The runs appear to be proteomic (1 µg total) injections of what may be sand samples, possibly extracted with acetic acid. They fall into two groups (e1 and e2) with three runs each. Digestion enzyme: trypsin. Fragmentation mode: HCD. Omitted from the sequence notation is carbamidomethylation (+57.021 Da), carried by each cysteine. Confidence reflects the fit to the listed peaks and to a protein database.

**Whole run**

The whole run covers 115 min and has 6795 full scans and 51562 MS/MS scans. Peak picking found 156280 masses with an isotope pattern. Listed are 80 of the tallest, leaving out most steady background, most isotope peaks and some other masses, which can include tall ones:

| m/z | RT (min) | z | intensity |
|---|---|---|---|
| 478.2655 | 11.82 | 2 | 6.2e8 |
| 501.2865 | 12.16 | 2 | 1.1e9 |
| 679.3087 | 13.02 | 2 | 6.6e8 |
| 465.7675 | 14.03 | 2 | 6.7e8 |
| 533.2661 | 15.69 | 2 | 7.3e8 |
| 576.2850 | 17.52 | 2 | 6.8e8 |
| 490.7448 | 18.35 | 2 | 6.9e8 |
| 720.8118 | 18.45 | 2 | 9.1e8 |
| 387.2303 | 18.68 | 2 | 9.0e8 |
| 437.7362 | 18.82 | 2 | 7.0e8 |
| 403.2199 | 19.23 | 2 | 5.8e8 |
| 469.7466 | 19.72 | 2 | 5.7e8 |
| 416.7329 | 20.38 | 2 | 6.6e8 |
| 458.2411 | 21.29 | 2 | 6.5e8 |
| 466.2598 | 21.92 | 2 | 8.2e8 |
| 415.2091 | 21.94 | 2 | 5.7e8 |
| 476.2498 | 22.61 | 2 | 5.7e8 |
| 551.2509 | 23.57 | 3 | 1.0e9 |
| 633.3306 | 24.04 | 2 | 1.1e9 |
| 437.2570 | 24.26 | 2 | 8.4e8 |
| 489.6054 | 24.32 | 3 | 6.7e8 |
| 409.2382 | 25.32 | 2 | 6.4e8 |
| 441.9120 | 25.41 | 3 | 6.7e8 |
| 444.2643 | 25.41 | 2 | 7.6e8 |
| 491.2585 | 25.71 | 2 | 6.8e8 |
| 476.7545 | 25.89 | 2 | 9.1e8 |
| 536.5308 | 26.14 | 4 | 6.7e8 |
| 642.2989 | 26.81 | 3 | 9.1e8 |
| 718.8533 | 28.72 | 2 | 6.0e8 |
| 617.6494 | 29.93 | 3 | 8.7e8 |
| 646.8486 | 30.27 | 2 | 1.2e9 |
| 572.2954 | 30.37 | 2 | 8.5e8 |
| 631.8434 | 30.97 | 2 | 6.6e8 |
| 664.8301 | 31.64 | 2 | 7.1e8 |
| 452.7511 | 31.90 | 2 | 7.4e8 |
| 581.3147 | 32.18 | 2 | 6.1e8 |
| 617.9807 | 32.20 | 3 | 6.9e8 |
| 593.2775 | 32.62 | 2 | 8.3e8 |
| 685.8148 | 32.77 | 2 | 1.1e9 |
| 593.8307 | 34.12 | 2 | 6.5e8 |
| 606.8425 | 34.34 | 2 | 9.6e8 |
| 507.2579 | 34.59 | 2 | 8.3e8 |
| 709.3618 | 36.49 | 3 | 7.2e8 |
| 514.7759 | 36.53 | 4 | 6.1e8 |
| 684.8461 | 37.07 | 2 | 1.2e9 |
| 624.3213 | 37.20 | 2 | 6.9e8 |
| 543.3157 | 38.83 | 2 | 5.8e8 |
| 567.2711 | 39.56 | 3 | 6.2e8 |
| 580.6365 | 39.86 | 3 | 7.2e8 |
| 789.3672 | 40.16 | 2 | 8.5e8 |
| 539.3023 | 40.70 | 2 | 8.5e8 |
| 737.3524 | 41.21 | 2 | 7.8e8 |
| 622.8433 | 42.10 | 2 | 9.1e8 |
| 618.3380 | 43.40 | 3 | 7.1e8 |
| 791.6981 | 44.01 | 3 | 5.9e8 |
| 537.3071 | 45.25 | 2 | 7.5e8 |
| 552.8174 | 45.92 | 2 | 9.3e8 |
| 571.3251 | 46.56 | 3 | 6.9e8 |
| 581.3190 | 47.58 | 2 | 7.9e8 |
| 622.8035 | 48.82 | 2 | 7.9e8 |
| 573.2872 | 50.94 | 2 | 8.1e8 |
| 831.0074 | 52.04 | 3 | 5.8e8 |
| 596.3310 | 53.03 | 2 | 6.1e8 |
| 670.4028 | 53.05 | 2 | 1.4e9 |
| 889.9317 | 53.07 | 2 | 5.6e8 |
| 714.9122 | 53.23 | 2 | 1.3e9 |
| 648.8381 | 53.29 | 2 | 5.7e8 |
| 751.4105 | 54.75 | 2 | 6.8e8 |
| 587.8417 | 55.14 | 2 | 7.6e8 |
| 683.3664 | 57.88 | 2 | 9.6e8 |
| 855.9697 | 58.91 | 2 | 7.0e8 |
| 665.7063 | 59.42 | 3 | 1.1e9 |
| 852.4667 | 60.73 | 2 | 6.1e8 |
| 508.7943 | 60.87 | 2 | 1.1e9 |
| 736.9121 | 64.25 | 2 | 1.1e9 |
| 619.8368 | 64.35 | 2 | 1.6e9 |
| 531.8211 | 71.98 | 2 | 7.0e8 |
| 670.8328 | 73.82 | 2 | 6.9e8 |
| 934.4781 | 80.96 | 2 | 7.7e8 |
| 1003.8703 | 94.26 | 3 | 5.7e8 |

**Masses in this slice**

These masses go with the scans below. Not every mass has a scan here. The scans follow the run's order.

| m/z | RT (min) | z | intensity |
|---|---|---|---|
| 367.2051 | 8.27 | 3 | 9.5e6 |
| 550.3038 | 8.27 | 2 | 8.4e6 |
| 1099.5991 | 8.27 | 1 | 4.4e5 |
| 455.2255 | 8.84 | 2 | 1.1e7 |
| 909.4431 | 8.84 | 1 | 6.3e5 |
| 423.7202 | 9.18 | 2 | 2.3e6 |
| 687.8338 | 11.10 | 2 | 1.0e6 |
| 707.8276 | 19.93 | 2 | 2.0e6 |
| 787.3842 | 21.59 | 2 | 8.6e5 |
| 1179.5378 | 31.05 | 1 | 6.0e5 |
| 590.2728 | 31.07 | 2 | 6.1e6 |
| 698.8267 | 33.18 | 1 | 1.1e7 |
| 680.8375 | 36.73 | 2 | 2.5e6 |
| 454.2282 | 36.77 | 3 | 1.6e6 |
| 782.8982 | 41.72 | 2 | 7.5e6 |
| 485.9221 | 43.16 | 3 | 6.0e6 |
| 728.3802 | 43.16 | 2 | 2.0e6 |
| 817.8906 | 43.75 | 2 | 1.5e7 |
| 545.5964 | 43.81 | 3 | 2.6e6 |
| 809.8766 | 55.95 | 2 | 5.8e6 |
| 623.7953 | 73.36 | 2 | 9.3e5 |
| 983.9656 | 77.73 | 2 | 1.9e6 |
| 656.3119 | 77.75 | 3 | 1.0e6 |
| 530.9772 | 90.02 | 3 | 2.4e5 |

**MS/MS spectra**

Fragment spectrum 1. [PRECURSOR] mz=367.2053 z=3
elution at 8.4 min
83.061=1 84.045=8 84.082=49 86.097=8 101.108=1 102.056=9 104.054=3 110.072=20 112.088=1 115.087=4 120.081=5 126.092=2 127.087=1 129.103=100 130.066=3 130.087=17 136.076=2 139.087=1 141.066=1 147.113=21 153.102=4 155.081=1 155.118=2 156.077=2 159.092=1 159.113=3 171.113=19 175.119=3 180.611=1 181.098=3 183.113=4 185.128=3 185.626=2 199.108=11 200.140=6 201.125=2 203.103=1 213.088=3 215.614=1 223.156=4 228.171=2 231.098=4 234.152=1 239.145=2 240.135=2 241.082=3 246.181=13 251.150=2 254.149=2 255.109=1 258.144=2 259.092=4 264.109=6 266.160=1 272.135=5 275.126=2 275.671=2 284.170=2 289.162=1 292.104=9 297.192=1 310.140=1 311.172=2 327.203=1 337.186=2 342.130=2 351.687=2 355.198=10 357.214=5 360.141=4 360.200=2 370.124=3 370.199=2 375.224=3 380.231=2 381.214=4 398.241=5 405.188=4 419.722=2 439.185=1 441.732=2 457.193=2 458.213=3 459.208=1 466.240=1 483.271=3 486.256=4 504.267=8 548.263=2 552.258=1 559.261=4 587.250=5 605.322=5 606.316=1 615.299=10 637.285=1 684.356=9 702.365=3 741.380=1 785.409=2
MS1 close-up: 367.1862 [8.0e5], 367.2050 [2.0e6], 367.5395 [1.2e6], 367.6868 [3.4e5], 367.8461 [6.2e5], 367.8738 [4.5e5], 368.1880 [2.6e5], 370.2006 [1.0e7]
Peak assignments: 147.11 -> y1 +K | 246.18 -> y2 +V | 375.22 -> y3 +E | 504.27 -> y4 +E | 702.37 -> y6 +PT | 351.69 -> y6^2 | 200.14 -> b2 +AK | 297.19 -> b3 +P | 398.24 -> b4 +T | 129.10 -> y1-H2O | 130.09 -> y1-NH3 | 228.17 -> y2-H2O | 357.21 -> y3-H2O | 486.26 -> y4-H2O | 684.36 -> y6-H2O | 785.41 -> y7-H2O | 441.73 -> y8-H2O^2 | 183.11 -> b2-NH3 | 380.23 -> b4-H2O | 381.21 -> b4-NH3 | 239.15 -> b5-H2O^2 | 327.20 -> int KPT | 342.13 -> int TEE-H2O | 360.14 -> int TEE | 457.19 -> int PTEE | 459.21 -> int TEEV | 84.05 -> Imm-E-H2O | 84.08 -> Imm-K-NH3 | 101.11 -> Imm-K | 102.06 -> Imm-E
ID: AKPTPTEEVK
Confidence: high, 99%

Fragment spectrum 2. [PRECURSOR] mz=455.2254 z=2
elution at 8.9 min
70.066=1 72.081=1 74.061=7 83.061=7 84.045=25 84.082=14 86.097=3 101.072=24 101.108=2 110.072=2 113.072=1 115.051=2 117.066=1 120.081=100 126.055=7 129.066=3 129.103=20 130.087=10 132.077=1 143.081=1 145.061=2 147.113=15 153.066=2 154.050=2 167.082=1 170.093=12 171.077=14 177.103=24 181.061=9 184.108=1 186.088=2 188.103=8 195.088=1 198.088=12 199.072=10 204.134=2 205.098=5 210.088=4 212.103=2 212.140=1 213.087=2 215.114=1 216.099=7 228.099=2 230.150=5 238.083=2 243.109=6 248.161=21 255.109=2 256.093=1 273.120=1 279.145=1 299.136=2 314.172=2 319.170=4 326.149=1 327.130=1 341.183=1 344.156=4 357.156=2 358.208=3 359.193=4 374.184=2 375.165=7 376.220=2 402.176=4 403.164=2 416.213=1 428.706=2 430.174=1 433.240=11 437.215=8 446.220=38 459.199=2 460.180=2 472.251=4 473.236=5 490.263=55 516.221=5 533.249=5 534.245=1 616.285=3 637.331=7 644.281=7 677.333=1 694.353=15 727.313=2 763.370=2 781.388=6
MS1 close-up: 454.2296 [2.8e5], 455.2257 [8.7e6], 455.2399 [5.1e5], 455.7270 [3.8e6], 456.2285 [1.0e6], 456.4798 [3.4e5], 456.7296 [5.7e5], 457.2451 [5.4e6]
Peak assignments: 147.11 -> y1 +K | 248.16 -> y2 +T | 376.22 -> y3 +Q | 433.24 -> y4 +G | 490.26 -> y5 +G | 637.33 -> y6 +F | 319.17 -> y6^2 | 694.35 -> y7 +G | 781.39 -> y8 +S | 216.10 -> b2 +QS | 273.12 -> b3 +G | 129.10 -> y1-H2O | 130.09 -> y1-NH3 | 230.15 -> y2-H2O | 358.21 -> y3-H2O | 359.19 -> y3-NH3 | 416.21 -> y4-NH3 | 472.25 -> y5-H2O | 473.24 -> y5-NH3 | 677.33 -> y7-NH3 | 763.37 -> y8-H2O | 198.09 -> b2-H2O | 199.07 -> b2-NH3 | 255.11 -> b3-H2O | 256.09 -> b3-NH3 | 402.18 -> b4-H2O | 403.16 -> b4-NH3 | 459.20 -> b5-H2O | 460.18 -> b5-NH3 | 516.22 -> b6-H2O | 644.28 -> b7-H2O | 101.07 -> a1 | 188.10 -> a2 | 446.22 -> parent-H2O^2 | 115.05 -> int GG | 117.07 -> int SG-CO | 145.06 -> int SG | 177.10 -> int GF-CO | 186.09 -> int GQ | 205.10 -> int GF | 243.11 -> int GGQ | 344.16 -> int GGQT | 74.06 -> Imm-T | 84.05 -> Imm-Q-NH3 | 84.08 -> Imm-K-NH3 | 101.11 -> Imm-K | 120.08 -> Imm-F
ID: QSGFGGQTK
Confidence: high, 99%

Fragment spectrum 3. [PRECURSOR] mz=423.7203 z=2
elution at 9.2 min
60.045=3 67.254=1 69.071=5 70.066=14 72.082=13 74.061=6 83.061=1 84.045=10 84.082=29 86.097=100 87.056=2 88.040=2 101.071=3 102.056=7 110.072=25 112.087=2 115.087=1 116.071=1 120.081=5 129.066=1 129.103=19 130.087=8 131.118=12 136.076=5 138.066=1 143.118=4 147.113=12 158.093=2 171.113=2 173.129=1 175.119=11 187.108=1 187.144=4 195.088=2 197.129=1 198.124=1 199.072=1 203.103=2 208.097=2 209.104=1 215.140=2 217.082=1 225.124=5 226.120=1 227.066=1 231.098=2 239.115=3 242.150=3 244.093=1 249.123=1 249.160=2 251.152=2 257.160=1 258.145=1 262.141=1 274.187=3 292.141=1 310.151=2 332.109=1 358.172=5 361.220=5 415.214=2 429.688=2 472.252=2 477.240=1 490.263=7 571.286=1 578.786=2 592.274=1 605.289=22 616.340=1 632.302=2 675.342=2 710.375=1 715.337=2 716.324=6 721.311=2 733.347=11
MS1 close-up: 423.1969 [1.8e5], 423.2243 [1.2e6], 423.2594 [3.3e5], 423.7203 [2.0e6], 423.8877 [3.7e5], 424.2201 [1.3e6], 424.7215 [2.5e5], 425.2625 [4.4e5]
Peak assignments: 175.12 -> y1 +R | 274.19 -> y2 +V | 361.22 -> y3 +S | 490.26 -> y4 +E | 605.29 -> y5 +D | 733.35 -> y6 +Q | 242.15 -> b2 +IQ | 158.09 -> y1-NH3 | 257.16 -> y2-NH3 | 472.25 -> y4-H2O | 715.34 -> y6-H2O | 716.32 -> y6-NH3 | 358.17 -> y6-H2O^2 | 225.12 -> b2-NH3 | 187.11 -> int SV | 199.07 -> int ES-H2O | 217.08 -> int ES | 244.09 -> int QD | 332.11 -> int DES | 60.05 -> Imm-S | 72.08 -> Imm-V | 84.05 -> Imm-E-H2O | 86.10 -> Imm-L/I | 88.04 -> Imm-D | 101.07 -> Imm-Q | 102.06 -> Imm-E | 112.09 -> Imm-R-NH3
ID: IQDESVR
Confidence: high, 99%

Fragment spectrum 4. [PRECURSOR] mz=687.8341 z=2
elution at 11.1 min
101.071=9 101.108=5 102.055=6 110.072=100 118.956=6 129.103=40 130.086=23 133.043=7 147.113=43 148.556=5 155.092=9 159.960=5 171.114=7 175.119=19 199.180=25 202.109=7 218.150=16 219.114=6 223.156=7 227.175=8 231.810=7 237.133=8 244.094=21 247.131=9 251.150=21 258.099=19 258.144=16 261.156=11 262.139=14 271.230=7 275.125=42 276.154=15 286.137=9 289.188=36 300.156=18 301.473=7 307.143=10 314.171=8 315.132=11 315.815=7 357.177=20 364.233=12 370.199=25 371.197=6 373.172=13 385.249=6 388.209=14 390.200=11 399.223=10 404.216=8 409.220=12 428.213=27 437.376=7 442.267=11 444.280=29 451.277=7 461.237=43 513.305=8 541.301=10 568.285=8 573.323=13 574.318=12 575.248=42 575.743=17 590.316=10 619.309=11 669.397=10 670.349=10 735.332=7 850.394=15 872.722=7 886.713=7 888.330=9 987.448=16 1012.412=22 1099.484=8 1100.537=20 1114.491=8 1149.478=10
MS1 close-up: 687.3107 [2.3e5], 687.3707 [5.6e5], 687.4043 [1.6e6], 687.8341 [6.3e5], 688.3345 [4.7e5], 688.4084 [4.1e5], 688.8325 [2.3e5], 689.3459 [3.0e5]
Peak assignments: 147.11 -> y1 +K | 276.15 -> y2 +E | 390.20 -> y3 +N | 590.32 -> y5 +SL | 850.39 -> y7 +EM | 987.45 -> y8 +H | 1100.54 -> y9 +L | 619.31 -> y10^2 +H | 275.13 -> b2 +HH | 388.21 -> b3 +L | 129.10 -> y1-H2O | 130.09 -> y1-NH3 | 258.14 -> y2-H2O | 373.17 -> y3-NH3 | 370.20 -> b3-H2O | 247.13 -> a2 | 357.18 -> int LNE | 101.11 -> Imm-K | 102.06 -> Imm-E | 110.07 -> Imm-H
ID: HHLHEMSLNEK
Confidence: high, 99%

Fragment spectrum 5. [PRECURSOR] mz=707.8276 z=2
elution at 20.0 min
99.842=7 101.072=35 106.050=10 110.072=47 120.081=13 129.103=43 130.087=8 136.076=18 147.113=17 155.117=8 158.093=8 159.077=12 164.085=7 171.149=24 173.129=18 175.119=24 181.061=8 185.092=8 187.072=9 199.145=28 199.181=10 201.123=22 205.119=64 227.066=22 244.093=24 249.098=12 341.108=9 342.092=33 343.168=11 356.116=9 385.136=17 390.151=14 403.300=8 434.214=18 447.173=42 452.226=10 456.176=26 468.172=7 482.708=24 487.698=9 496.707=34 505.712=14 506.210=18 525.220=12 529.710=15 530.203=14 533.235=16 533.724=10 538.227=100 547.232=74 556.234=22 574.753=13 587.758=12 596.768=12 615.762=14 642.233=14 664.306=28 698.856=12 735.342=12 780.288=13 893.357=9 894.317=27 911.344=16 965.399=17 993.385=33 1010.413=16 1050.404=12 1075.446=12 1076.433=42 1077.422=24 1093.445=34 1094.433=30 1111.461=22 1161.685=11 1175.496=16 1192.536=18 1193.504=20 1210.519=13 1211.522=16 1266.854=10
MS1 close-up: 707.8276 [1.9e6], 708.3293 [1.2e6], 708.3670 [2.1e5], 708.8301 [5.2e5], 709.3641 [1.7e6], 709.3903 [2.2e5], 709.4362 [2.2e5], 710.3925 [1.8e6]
Peak assignments: 106.05 -> y1 +S | 205.12 -> y2 +V | 244.09 -> b2 +QD | 911.34 -> b8 | 456.18 -> b8^2 | 1010.41 -> b9 +V | 505.71 -> b9^2 | 1111.46 -> b10 +T | 556.23 -> b10^2 | 1210.52 -> b11 +V | 434.21 -> y8-NH3^2 | 227.07 -> b2-NH3 | 341.11 -> b3-H2O | 342.09 -> b3-NH3 | 642.23 -> b6-H2O | 390.15 -> b7-H2O^2 | 894.32 -> b8-NH3 | 447.17 -> b8-H2O^2 | 993.39 -> b9-NH3 | 496.71 -> b9-H2O^2 | 1093.45 -> b10-H2O | 1094.43 -> b10-NH3 | 547.23 -> b10-H2O^2 | 1193.50 -> b11-NH3 | 596.77 -> b11-H2O^2 | 101.07 -> a1 | 159.08 -> int DA-CO | 171.15 -> int VV-CO | 173.13 -> int VT-CO | 187.07 -> int DA | 199.15 -> int VV | 201.12 -> int VT | 452.23 -> int HNVT | 110.07 -> Imm-H | 1211.52 -> b11 13C
ID: QDDATEHNVTVVS
Confidence: fairly high, 85%

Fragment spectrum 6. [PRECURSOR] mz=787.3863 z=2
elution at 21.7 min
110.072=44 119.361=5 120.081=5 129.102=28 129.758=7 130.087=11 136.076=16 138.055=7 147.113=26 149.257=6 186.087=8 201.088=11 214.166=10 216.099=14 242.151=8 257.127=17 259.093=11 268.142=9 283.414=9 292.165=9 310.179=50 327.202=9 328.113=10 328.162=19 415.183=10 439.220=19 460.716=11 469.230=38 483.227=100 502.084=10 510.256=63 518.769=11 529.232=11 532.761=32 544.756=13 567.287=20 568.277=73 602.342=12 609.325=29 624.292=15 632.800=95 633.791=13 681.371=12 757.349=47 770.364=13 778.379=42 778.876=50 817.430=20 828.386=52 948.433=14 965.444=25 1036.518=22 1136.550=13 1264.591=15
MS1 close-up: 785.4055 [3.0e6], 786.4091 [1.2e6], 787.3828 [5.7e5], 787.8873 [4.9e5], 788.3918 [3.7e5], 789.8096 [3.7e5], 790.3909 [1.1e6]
Peak assignments: 147.11 -> y1 +K | 310.18 -> y2 +Y | 439.22 -> y3 +E | 510.26 -> y4 +A | 609.33 -> y5 +V | 817.43 -> y7 +AH | 529.23 -> b4 | 757.35 -> b6 +LD | 828.39 -> b7 +A | 965.44 -> b8 +H | 483.23 -> b8^2 | 532.76 -> b9^2 +V | 568.28 -> b10^2 +A | 1264.59 -> b11 +E | 632.80 -> b11^2 | 129.10 -> y1-H2O | 130.09 -> y1-NH3 | 292.17 -> y2-H2O | 268.14 -> b2-NH3 | 624.29 -> b11-NH3^2 | 778.38 -> parent-H2O^2 | 778.88 -> parent-NH3^2 | 201.09 -> int AE | 110.07 -> Imm-H | 136.08 -> Imm-Y
ID: QRDELDAHVAEYK
Confidence: high, 99%

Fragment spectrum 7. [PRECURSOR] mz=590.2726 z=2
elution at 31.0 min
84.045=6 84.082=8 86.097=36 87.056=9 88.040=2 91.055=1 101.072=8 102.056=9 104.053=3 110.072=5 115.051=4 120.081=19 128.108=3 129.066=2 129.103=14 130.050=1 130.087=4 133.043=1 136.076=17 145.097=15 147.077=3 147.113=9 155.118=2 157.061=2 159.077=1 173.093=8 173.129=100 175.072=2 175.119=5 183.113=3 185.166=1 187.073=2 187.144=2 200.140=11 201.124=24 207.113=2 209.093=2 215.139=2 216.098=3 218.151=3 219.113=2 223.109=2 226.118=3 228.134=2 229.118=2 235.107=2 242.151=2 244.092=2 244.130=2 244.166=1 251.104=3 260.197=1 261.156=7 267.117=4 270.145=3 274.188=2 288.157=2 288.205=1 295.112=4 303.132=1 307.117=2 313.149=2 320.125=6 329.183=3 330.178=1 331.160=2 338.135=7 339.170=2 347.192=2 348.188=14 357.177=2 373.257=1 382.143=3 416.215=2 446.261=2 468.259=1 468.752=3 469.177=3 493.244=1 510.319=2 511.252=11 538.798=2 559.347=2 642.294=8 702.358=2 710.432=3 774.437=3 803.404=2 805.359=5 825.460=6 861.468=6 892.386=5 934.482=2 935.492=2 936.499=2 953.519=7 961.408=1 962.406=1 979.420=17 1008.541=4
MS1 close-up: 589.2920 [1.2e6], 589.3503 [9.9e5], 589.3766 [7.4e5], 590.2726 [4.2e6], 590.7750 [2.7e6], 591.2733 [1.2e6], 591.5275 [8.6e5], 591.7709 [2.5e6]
Peak assignments: 147.11 -> y1 +K | 261.16 -> y2 +N | 348.19 -> y3 +S | 511.25 -> y4 +Y | 642.29 -> y5 +M | 805.36 -> y6 +Y | 892.39 -> y7 +S | 979.42 -> y8 +S | 201.12 -> b2 +SL | 288.16 -> b3 +S | 129.10 -> y1-H2O | 130.09 -> y1-NH3 | 244.13 -> y2-NH3 | 330.18 -> y3-H2O | 331.16 -> y3-NH3 | 493.24 -> y4-H2O | 961.41 -> y8-H2O | 183.11 -> b2-H2O | 270.15 -> b3-H2O | 357.18 -> b4-H2O | 173.13 -> a2 | 147.08 -> int SS-CO | 157.06 -> int SS-H2O | 175.07 -> int SS | 223.11 -> int SY-CO | 251.10 -> int SY | 267.12 -> int YM-CO | 295.11 -> int YM | 320.13 -> int SSY-H2O | 338.14 -> int SSY | 382.14 -> int SYM | 469.18 -> int SSYM | 84.08 -> Imm-K-NH3 | 86.10 -> Imm-L/I | 87.06 -> Imm-N | 104.05 -> Imm-M | 136.08 -> Imm-Y | 962.41 -> y8-H2O 13C
ID: SLSSYMYSNK
Confidence: high, 99%
Probably mixed in: TAFSSQLVEAK (2+, m/z 590.82): 173.09 -> b2 | 218.15 -> y2 | 347.19 -> y3 | 446.26 -> y4 | 559.35 -> y5 | 774.44 -> y7 | 861.47 -> y8 | 1008.54 -> y9

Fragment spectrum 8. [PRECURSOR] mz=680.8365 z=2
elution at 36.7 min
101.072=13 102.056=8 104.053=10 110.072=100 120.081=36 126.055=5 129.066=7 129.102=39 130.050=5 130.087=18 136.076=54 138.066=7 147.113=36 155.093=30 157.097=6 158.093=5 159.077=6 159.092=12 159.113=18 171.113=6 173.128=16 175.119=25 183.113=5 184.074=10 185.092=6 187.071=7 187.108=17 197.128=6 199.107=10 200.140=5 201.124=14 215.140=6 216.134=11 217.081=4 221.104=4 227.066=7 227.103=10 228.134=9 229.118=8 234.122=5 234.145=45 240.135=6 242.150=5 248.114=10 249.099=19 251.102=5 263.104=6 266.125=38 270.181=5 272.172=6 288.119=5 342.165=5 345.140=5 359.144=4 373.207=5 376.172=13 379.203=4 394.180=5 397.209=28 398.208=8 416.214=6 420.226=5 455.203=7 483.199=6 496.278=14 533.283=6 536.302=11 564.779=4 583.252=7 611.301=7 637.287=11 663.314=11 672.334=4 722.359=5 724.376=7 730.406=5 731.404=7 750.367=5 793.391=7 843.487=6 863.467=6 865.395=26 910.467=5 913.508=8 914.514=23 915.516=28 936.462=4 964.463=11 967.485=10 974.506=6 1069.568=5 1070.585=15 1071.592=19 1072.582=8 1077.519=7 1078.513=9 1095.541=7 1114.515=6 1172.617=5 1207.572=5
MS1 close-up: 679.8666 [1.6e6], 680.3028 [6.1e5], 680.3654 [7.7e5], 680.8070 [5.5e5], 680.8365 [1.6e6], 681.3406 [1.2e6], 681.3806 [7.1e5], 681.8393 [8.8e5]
Peak assignments: 147.11 -> y1 +K | 234.15 -> y2 +S | 397.21 -> y3 +Y | 496.28 -> y4 +V | 611.30 -> y5 +D | 724.38 -> y6 +L | 910.47 -> y7 +W | 967.49 -> y8 +G | 1095.54 -> y9 +Q | 266.13 -> b2 +HQ | 394.18 -> b3 +Q | 637.29 -> b5 +GW | 750.37 -> b6 +L | 865.40 -> b7 +D | 964.46 -> b8 +V | 129.10 -> y1-H2O | 130.09 -> y1-NH3 | 216.13 -> y2-H2O | 379.20 -> y3-H2O | 1078.51 -> y9-NH3 | 248.11 -> b2-H2O | 249.10 -> b2-NH3 | 376.17 -> b3-H2O | 936.46 -> a8 | 201.12 -> int LD-CO | 229.12 -> int LD | 251.10 -> int YS | 101.07 -> Imm-Q | 110.07 -> Imm-H | 136.08 -> Imm-Y | 159.09 -> Imm-W
ID: HQQGWLDVYSK
Confidence: high, 99%

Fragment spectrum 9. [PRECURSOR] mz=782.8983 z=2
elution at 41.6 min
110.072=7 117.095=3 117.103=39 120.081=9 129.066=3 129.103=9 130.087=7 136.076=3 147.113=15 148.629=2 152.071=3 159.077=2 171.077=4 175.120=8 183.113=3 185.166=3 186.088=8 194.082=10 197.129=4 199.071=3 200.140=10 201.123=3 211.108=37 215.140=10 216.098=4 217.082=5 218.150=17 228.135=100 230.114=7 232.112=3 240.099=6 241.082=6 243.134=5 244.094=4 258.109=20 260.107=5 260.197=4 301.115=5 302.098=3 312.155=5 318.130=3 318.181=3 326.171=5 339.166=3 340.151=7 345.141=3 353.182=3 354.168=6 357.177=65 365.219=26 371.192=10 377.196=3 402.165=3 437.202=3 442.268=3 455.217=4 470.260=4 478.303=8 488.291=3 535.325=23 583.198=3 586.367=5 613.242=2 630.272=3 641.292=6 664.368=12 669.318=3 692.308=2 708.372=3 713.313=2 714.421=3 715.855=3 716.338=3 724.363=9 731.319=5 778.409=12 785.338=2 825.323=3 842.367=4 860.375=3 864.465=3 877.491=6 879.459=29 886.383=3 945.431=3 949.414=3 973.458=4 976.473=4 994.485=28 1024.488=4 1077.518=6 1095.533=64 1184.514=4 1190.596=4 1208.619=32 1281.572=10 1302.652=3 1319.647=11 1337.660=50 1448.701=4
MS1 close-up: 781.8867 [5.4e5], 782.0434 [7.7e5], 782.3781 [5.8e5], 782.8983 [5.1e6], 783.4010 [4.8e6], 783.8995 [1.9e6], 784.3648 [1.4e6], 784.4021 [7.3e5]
Peak assignments: 147.11 -> y1 +K | 218.15 -> y2 +A | 365.22 -> y3 +F | 478.30 -> y4 +L | 535.33 -> y5 +G | 664.37 -> y6 +E | 778.41 -> y7 +N | 879.46 -> y8 +T | 994.49 -> y9 +D | 1095.53 -> y10 +T | 1208.62 -> y11 +L | 1337.66 -> y12 +E | 228.14 -> b2 +VQ | 357.18 -> b3 +E | 470.26 -> b4 +L | 129.10 -> y1-H2O | 130.09 -> y1-NH3 | 201.12 -> y2-NH3 | 976.47 -> y9-H2O | 1077.52 -> y10-H2O | 1190.60 -> y11-H2O | 1319.65 -> y12-H2O | 1448.70 -> y13-NH3 | 724.36 -> y13-H2O^2 | 211.11 -> b2-NH3 | 339.17 -> b3-H2O | 340.15 -> b3-NH3 | 200.14 -> a2 | 442.27 -> a4 | 197.13 -> int LT-H2O | 199.07 -> int TD-H2O | 215.14 -> int LT | 216.10 -> int TN | 217.08 -> int TD | 230.11 -> int QE-CO | 240.10 -> int QE-H2O | 243.13 -> int EL | 244.09 -> int NE | 258.11 -> int QE | 301.12 -> int NEG | 318.13 -> int TDT | 318.18 -> int GLF | 345.14 -> int TNE | 353.18 -> int QEL-H2O | 371.19 -> int QEL | 402.17 -> int TNEG | 120.08 -> Imm-F
ID: VQELTDTNEGLFAK
Confidence: high, 99%

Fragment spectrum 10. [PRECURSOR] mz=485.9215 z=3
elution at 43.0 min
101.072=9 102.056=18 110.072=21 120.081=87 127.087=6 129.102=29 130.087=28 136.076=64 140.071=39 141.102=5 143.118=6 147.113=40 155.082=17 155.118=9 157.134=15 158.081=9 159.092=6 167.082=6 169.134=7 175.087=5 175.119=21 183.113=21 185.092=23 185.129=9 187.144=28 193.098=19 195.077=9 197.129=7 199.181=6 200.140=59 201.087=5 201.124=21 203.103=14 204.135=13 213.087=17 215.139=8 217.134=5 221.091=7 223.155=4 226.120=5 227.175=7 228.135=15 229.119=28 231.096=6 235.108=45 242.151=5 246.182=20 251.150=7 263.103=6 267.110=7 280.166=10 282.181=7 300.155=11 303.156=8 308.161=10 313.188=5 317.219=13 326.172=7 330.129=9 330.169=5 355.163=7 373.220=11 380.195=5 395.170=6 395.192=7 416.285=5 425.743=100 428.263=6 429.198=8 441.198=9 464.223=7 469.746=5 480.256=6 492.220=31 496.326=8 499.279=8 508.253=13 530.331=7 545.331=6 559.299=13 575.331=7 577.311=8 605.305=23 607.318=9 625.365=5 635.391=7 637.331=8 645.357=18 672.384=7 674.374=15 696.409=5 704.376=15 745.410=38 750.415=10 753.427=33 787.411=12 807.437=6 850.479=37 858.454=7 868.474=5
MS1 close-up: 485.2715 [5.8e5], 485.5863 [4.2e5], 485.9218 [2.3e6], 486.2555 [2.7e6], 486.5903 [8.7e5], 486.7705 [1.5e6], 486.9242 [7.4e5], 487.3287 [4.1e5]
Peak assignments: 147.11 -> y1 +K | 246.18 -> y2 +V | 496.33 -> y4 +HI | 625.37 -> y5 +E | 313.19 -> y5^2 | 696.41 -> y6 +A | 753.43 -> y7 +G | 850.48 -> y8 +P | 425.74 -> y8^2 | 499.28 -> y9^2 +F | 231.10 -> b2 +ET | 129.10 -> y1-H2O | 130.09 -> y1-NH3 | 213.09 -> b2-H2O | 326.17 -> b3-H2O | 441.20 -> b4-H2O | 102.06 -> a1 | 203.10 -> a2 | 226.12 -> int PGA | 330.17 -> int TLD | 355.16 -> int PGAE | 380.20 -> int EHI | 395.17 -> int GAEH | 492.22 -> int PGAEH | 605.31 -> int PGAEHI | 110.07 -> Imm-H | 120.08 -> Imm-F
ID: ETLDFPGAEHIVK
Confidence: high, 99%

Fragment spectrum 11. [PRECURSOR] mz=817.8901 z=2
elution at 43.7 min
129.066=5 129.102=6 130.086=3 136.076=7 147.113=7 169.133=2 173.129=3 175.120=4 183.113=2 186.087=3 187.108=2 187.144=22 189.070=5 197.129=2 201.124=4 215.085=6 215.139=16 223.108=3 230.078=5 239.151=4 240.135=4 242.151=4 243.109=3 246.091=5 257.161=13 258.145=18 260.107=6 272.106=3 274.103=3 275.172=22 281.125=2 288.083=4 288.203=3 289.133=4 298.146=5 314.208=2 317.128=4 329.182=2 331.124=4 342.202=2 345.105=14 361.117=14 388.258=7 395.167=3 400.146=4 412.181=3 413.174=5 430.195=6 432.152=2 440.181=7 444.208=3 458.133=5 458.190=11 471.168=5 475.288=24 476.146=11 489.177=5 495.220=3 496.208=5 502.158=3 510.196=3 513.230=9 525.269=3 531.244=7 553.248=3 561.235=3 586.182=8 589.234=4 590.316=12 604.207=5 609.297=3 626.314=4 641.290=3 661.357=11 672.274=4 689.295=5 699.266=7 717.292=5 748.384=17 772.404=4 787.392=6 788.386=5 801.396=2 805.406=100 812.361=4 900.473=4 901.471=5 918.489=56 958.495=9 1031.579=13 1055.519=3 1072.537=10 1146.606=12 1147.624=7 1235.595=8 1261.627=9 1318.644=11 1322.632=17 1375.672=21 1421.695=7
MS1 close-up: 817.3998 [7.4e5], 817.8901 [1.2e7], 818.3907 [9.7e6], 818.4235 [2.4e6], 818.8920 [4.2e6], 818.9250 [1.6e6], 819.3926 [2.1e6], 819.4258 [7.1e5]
Peak assignments: 147.11 -> y1 +K | 275.17 -> y2 +Q | 388.26 -> y3 +I | 475.29 -> y4 +S | 590.32 -> y5 +D | 661.36 -> y6 +A | 748.38 -> y7 +S | 805.41 -> y8 +G | 918.49 -> y9 +L | 1031.58 -> y10 +L | 1146.61 -> y11 +D | 1261.63 -> y12 +D | 1318.64 -> y13 +G | 1375.67 -> y14 +G | 129.07 -> b2 +GA | 260.11 -> b3 +M | 317.13 -> b4 +G | 489.18 -> b6 +GD | 604.21 -> b7 +D | 717.29 -> b8 +L | 129.10 -> y1-H2O | 130.09 -> y1-NH3 | 257.16 -> y2-H2O | 258.15 -> y2-NH3 | 787.39 -> y8-H2O | 788.39 -> y8-NH3 | 900.47 -> y9-H2O | 901.47 -> y9-NH3 | 471.17 -> b6-H2O | 812.36 -> b9-H2O | 289.13 -> a4 | 689.30 -> a8 | 173.13 -> int SI-CO | 183.11 -> int SI-H2O | 189.07 -> int MG | 201.12 -> int SI | 230.08 -> int GGD | 242.15 -> int IQ | 246.09 -> int MGG | 274.10 -> int SAD | 288.08 -> int GDD | 329.18 -> int SIQ | 331.12 -> int GSAD | 342.20 -> int DLL | 345.11 -> int GGDD | 361.12 -> int MGGD | 444.21 -> int DSIQ
ID: GAMGGDDLLGSADSIQK
Confidence: high, 99%

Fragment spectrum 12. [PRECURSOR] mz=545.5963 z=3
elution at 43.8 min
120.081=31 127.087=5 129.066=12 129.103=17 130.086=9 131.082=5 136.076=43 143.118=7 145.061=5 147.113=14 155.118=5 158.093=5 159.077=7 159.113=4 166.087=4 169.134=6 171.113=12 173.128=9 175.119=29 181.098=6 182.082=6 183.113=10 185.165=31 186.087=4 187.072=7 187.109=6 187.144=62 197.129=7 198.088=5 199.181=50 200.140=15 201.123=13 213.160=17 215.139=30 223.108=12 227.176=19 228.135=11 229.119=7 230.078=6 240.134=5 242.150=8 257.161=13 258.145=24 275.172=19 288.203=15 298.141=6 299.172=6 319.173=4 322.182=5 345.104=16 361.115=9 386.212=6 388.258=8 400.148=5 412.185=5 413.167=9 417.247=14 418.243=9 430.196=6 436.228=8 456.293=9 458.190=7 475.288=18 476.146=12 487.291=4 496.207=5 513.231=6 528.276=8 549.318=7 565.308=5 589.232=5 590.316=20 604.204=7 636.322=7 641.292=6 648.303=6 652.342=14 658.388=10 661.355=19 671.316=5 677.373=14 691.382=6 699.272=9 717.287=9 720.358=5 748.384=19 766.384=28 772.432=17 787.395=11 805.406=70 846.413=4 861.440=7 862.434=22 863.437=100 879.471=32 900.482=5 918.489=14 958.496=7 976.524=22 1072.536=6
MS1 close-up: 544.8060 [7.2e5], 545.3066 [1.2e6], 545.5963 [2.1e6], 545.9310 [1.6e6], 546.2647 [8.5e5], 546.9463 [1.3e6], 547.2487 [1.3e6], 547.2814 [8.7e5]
The same neutral mass as scan 11, at another charge and at about the same time. The peaks in common include that scan's y2, y3, y4, y5, y6, y7, y8 and y9.
Peak assignments: 147.11 -> y1 +K | 275.17 -> y2 +Q | 388.26 -> y3 +I | 475.29 -> y4 +S | 590.32 -> y5 +D | 661.36 -> y6 +A | 748.38 -> y7 +S | 805.41 -> y8 +G | 918.49 -> y9 +L | 129.07 -> b2 +GA | 604.20 -> b7 | 717.29 -> b8 +L | 129.10 -> y1-H2O | 130.09 -> y1-NH3 | 257.16 -> y2-H2O | 258.15 -> y2-NH3 | 787.40 -> y8-H2O | 900.48 -> y9-H2O | 699.27 -> b8-H2O | 230.08 -> int GGD | 345.10 -> int GGDD
ID: GAMGGDDLLGSADSIQK
Confidence: high, 99%

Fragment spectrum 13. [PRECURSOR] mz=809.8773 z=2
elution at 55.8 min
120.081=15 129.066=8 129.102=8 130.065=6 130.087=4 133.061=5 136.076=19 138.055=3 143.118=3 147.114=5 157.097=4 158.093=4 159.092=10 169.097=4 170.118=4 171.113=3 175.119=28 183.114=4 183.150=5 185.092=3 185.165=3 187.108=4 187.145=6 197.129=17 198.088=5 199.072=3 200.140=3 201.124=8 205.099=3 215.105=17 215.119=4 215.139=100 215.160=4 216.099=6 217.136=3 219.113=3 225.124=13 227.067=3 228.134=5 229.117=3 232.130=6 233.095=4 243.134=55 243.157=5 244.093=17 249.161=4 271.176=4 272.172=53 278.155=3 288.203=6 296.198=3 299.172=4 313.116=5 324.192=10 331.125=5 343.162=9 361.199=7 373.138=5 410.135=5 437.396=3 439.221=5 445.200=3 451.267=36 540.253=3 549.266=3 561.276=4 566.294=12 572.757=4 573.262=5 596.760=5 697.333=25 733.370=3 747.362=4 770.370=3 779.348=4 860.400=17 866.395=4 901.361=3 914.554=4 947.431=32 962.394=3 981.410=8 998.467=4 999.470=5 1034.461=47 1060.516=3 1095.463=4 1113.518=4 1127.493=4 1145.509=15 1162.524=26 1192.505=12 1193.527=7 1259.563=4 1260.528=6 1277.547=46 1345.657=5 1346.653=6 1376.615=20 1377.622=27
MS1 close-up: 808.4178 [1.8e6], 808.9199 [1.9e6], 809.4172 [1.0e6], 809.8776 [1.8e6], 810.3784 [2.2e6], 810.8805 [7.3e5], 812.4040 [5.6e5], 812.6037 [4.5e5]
Peak assignments: 175.12 -> y1 +R | 288.20 -> y2 +L | 451.27 -> y3 +Y | 566.29 -> y4 +D | 697.33 -> y5 +M | 860.40 -> y6 +Y | 947.43 -> y7 +S | 1034.46 -> y8 +S | 1162.52 -> y9 +Q | 1277.55 -> y10 +D | 1376.62 -> y11 +V | 243.13 -> b2 +EI | 158.09 -> y1-NH3 | 271.18 -> y2-NH3 | 549.27 -> y4-NH3 | 572.76 -> y9-H2O^2 | 1260.53 -> y10-NH3 | 225.12 -> b2-H2O | 324.19 -> b3-H2O | 439.22 -> b4-H2O | 215.14 -> a2 | 187.11 -> int VD-CO | 198.09 -> int QS-H2O | 215.11 -> int VD | 216.10 -> int QS | 244.09 -> int DQ | 313.12 -> int DQS-H2O | 331.13 -> int DQS | 343.16 -> int VDQ | 136.08 -> Imm-Y | 573.26 -> y9-H2O^2 13C | 1377.62 -> y11 13C
ID: EIVDQSSYMDYLR
Confidence: high, 99%

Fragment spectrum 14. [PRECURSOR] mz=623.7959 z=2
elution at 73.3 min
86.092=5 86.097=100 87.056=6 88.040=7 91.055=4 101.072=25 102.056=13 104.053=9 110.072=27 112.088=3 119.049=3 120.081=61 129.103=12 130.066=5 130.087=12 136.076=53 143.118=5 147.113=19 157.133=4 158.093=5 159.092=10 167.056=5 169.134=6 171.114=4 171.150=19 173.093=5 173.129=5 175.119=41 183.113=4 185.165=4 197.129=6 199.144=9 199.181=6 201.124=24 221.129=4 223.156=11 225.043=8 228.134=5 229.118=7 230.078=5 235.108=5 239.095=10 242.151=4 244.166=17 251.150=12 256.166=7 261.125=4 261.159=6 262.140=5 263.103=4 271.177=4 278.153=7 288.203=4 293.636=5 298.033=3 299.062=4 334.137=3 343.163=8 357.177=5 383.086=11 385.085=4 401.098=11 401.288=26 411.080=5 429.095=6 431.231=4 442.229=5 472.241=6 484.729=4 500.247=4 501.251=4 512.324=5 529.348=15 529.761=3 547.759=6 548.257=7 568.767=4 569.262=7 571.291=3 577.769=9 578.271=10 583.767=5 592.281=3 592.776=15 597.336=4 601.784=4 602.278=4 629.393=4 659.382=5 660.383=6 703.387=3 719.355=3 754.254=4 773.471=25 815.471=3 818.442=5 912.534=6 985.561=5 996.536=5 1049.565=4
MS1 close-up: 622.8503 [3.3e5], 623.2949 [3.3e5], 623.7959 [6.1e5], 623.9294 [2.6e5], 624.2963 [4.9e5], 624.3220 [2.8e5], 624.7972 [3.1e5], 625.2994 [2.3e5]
Peak assignments: none made
ID: no confident match

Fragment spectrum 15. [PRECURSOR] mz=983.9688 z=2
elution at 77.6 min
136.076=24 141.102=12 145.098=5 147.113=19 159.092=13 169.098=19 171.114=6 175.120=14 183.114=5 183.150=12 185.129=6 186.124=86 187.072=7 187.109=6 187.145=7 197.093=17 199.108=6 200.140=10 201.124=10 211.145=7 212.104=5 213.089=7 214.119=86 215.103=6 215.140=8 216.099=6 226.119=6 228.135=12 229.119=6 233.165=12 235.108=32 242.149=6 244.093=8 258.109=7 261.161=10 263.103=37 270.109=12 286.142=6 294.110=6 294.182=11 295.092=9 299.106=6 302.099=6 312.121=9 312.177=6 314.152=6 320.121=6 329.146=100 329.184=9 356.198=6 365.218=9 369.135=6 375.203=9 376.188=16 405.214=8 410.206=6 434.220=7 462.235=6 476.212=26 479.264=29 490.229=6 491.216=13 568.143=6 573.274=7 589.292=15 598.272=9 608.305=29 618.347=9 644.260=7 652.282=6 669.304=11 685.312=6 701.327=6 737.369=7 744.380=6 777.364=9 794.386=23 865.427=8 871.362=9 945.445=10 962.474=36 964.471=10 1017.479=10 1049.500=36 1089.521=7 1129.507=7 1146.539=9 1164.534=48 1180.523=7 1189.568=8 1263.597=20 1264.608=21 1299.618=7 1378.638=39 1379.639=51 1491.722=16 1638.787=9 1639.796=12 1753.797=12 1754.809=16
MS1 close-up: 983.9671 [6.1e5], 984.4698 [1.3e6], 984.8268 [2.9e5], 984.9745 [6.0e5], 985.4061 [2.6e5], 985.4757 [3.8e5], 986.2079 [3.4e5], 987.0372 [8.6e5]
Peak assignments: 147.11 -> y1 +K | 294.18 -> y2 +F | 365.22 -> y3 +A | 479.26 -> y4 +N | 608.31 -> y5 +E | 794.39 -> y6 +W | 865.43 -> y7 +A | 962.47 -> y8 +P | 1049.50 -> y9 +S | 1164.53 -> y10 +D | 1263.60 -> y11 +V | 1378.64 -> y12 +D | 1491.72 -> y13 +L | 1638.79 -> y14 +F | 1753.80 -> y15 +D | 214.12 -> b2 +NV | 329.15 -> b3 +D | 476.21 -> b4 +F | 589.29 -> b5 +L | 462.24 -> y4-NH3 | 777.36 -> y6-NH3 | 945.45 -> y8-NH3 | 1146.54 -> y10-H2O | 197.09 -> b2-NH3 | 312.12 -> b3-NH3 | 186.12 -> a2 | 141.10 -> int PA-CO | 169.10 -> int PA | 187.11 -> int VD-CO | 201.12 -> int LD-CO | 215.10 -> int VD | 216.10 -> int EN-CO | 229.12 -> int LD | 233.17 -> int FL-CO | 235.11 -> int DF-CO | 244.09 -> int EN | 261.16 -> int FL | 263.10 -> int DF | 376.19 -> int DFL | 491.22 -> int DFLD | 669.30 -> int PAWENA | 159.09 -> Imm-W | 1264.61 -> y11 13C | 1379.64 -> y12 13C | 1639.80 -> y14 13C | 1754.81 -> y15 13C
ID: NVDFLDVDSPAWENAFK
Confidence: high, 99%

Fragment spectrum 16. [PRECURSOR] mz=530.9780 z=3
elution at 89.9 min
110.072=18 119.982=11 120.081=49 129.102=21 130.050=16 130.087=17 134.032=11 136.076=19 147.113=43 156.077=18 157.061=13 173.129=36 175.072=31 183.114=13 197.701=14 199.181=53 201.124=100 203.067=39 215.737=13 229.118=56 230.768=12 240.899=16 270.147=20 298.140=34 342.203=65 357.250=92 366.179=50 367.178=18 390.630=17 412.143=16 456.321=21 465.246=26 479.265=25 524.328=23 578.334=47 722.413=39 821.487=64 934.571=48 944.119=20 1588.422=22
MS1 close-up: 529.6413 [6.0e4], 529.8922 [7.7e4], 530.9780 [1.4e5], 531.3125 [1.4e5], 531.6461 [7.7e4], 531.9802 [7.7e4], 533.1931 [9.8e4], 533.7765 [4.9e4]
Peak assignments: 147.11 -> y1 +K | 357.25 -> y3 +PL | 456.32 -> y4 +V | 722.41 -> y6 +EH | 821.49 -> y7 +V | 934.57 -> y8 +I | 524.33 -> y9^2 +I | 203.07 -> b2 +DS | 129.10 -> y1-H2O | 130.09 -> y1-NH3 | 298.14 -> b3-H2O | 175.07 -> a2 | 342.20 -> int ILD | 366.18 -> int VEH | 465.25 -> int VEHV | 110.07 -> Imm-H
ID: DSILDIIVEHVPLK
Confidence: high, 99%

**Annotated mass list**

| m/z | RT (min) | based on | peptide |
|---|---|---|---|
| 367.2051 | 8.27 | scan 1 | AKPTPTEEVK |
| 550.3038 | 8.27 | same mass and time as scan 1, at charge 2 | AKPTPTEEVK |
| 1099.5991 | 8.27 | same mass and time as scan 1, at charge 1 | AKPTPTEEVK |
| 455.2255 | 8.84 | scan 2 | QSGFGGQTK |
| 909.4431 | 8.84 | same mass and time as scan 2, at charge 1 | QSGFGGQTK |
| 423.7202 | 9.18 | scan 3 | IQDESVR |
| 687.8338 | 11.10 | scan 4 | HHLHEMSLNEK |
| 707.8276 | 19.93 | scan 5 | QDDATEHNVTVVS |
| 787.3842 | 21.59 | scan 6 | QRDELDAHVAEYK |
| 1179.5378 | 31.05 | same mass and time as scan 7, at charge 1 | SLSSYMYSNK |
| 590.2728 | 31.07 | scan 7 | SLSSYMYSNK |
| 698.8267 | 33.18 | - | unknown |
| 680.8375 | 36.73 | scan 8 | HQQGWLDVYSK |
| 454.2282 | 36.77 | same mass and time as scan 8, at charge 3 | HQQGWLDVYSK |
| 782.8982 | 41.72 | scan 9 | VQELTDTNEGLFAK |
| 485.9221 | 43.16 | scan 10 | ETLDFPGAEHIVK |
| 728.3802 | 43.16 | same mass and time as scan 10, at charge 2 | ETLDFPGAEHIVK |
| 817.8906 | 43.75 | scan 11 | GAMGGDDLLGSADSIQK |
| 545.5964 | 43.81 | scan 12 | GAMGGDDLLGSADSIQK |
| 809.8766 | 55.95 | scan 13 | EIVDQSSYMDYLR |
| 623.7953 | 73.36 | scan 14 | unknown |
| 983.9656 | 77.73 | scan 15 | NVDFLDVDSPAWENAFK |
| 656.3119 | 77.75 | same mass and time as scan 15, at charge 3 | NVDFLDVDSPAWENAFK |
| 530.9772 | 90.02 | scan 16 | DSILDIIVEHVPLK |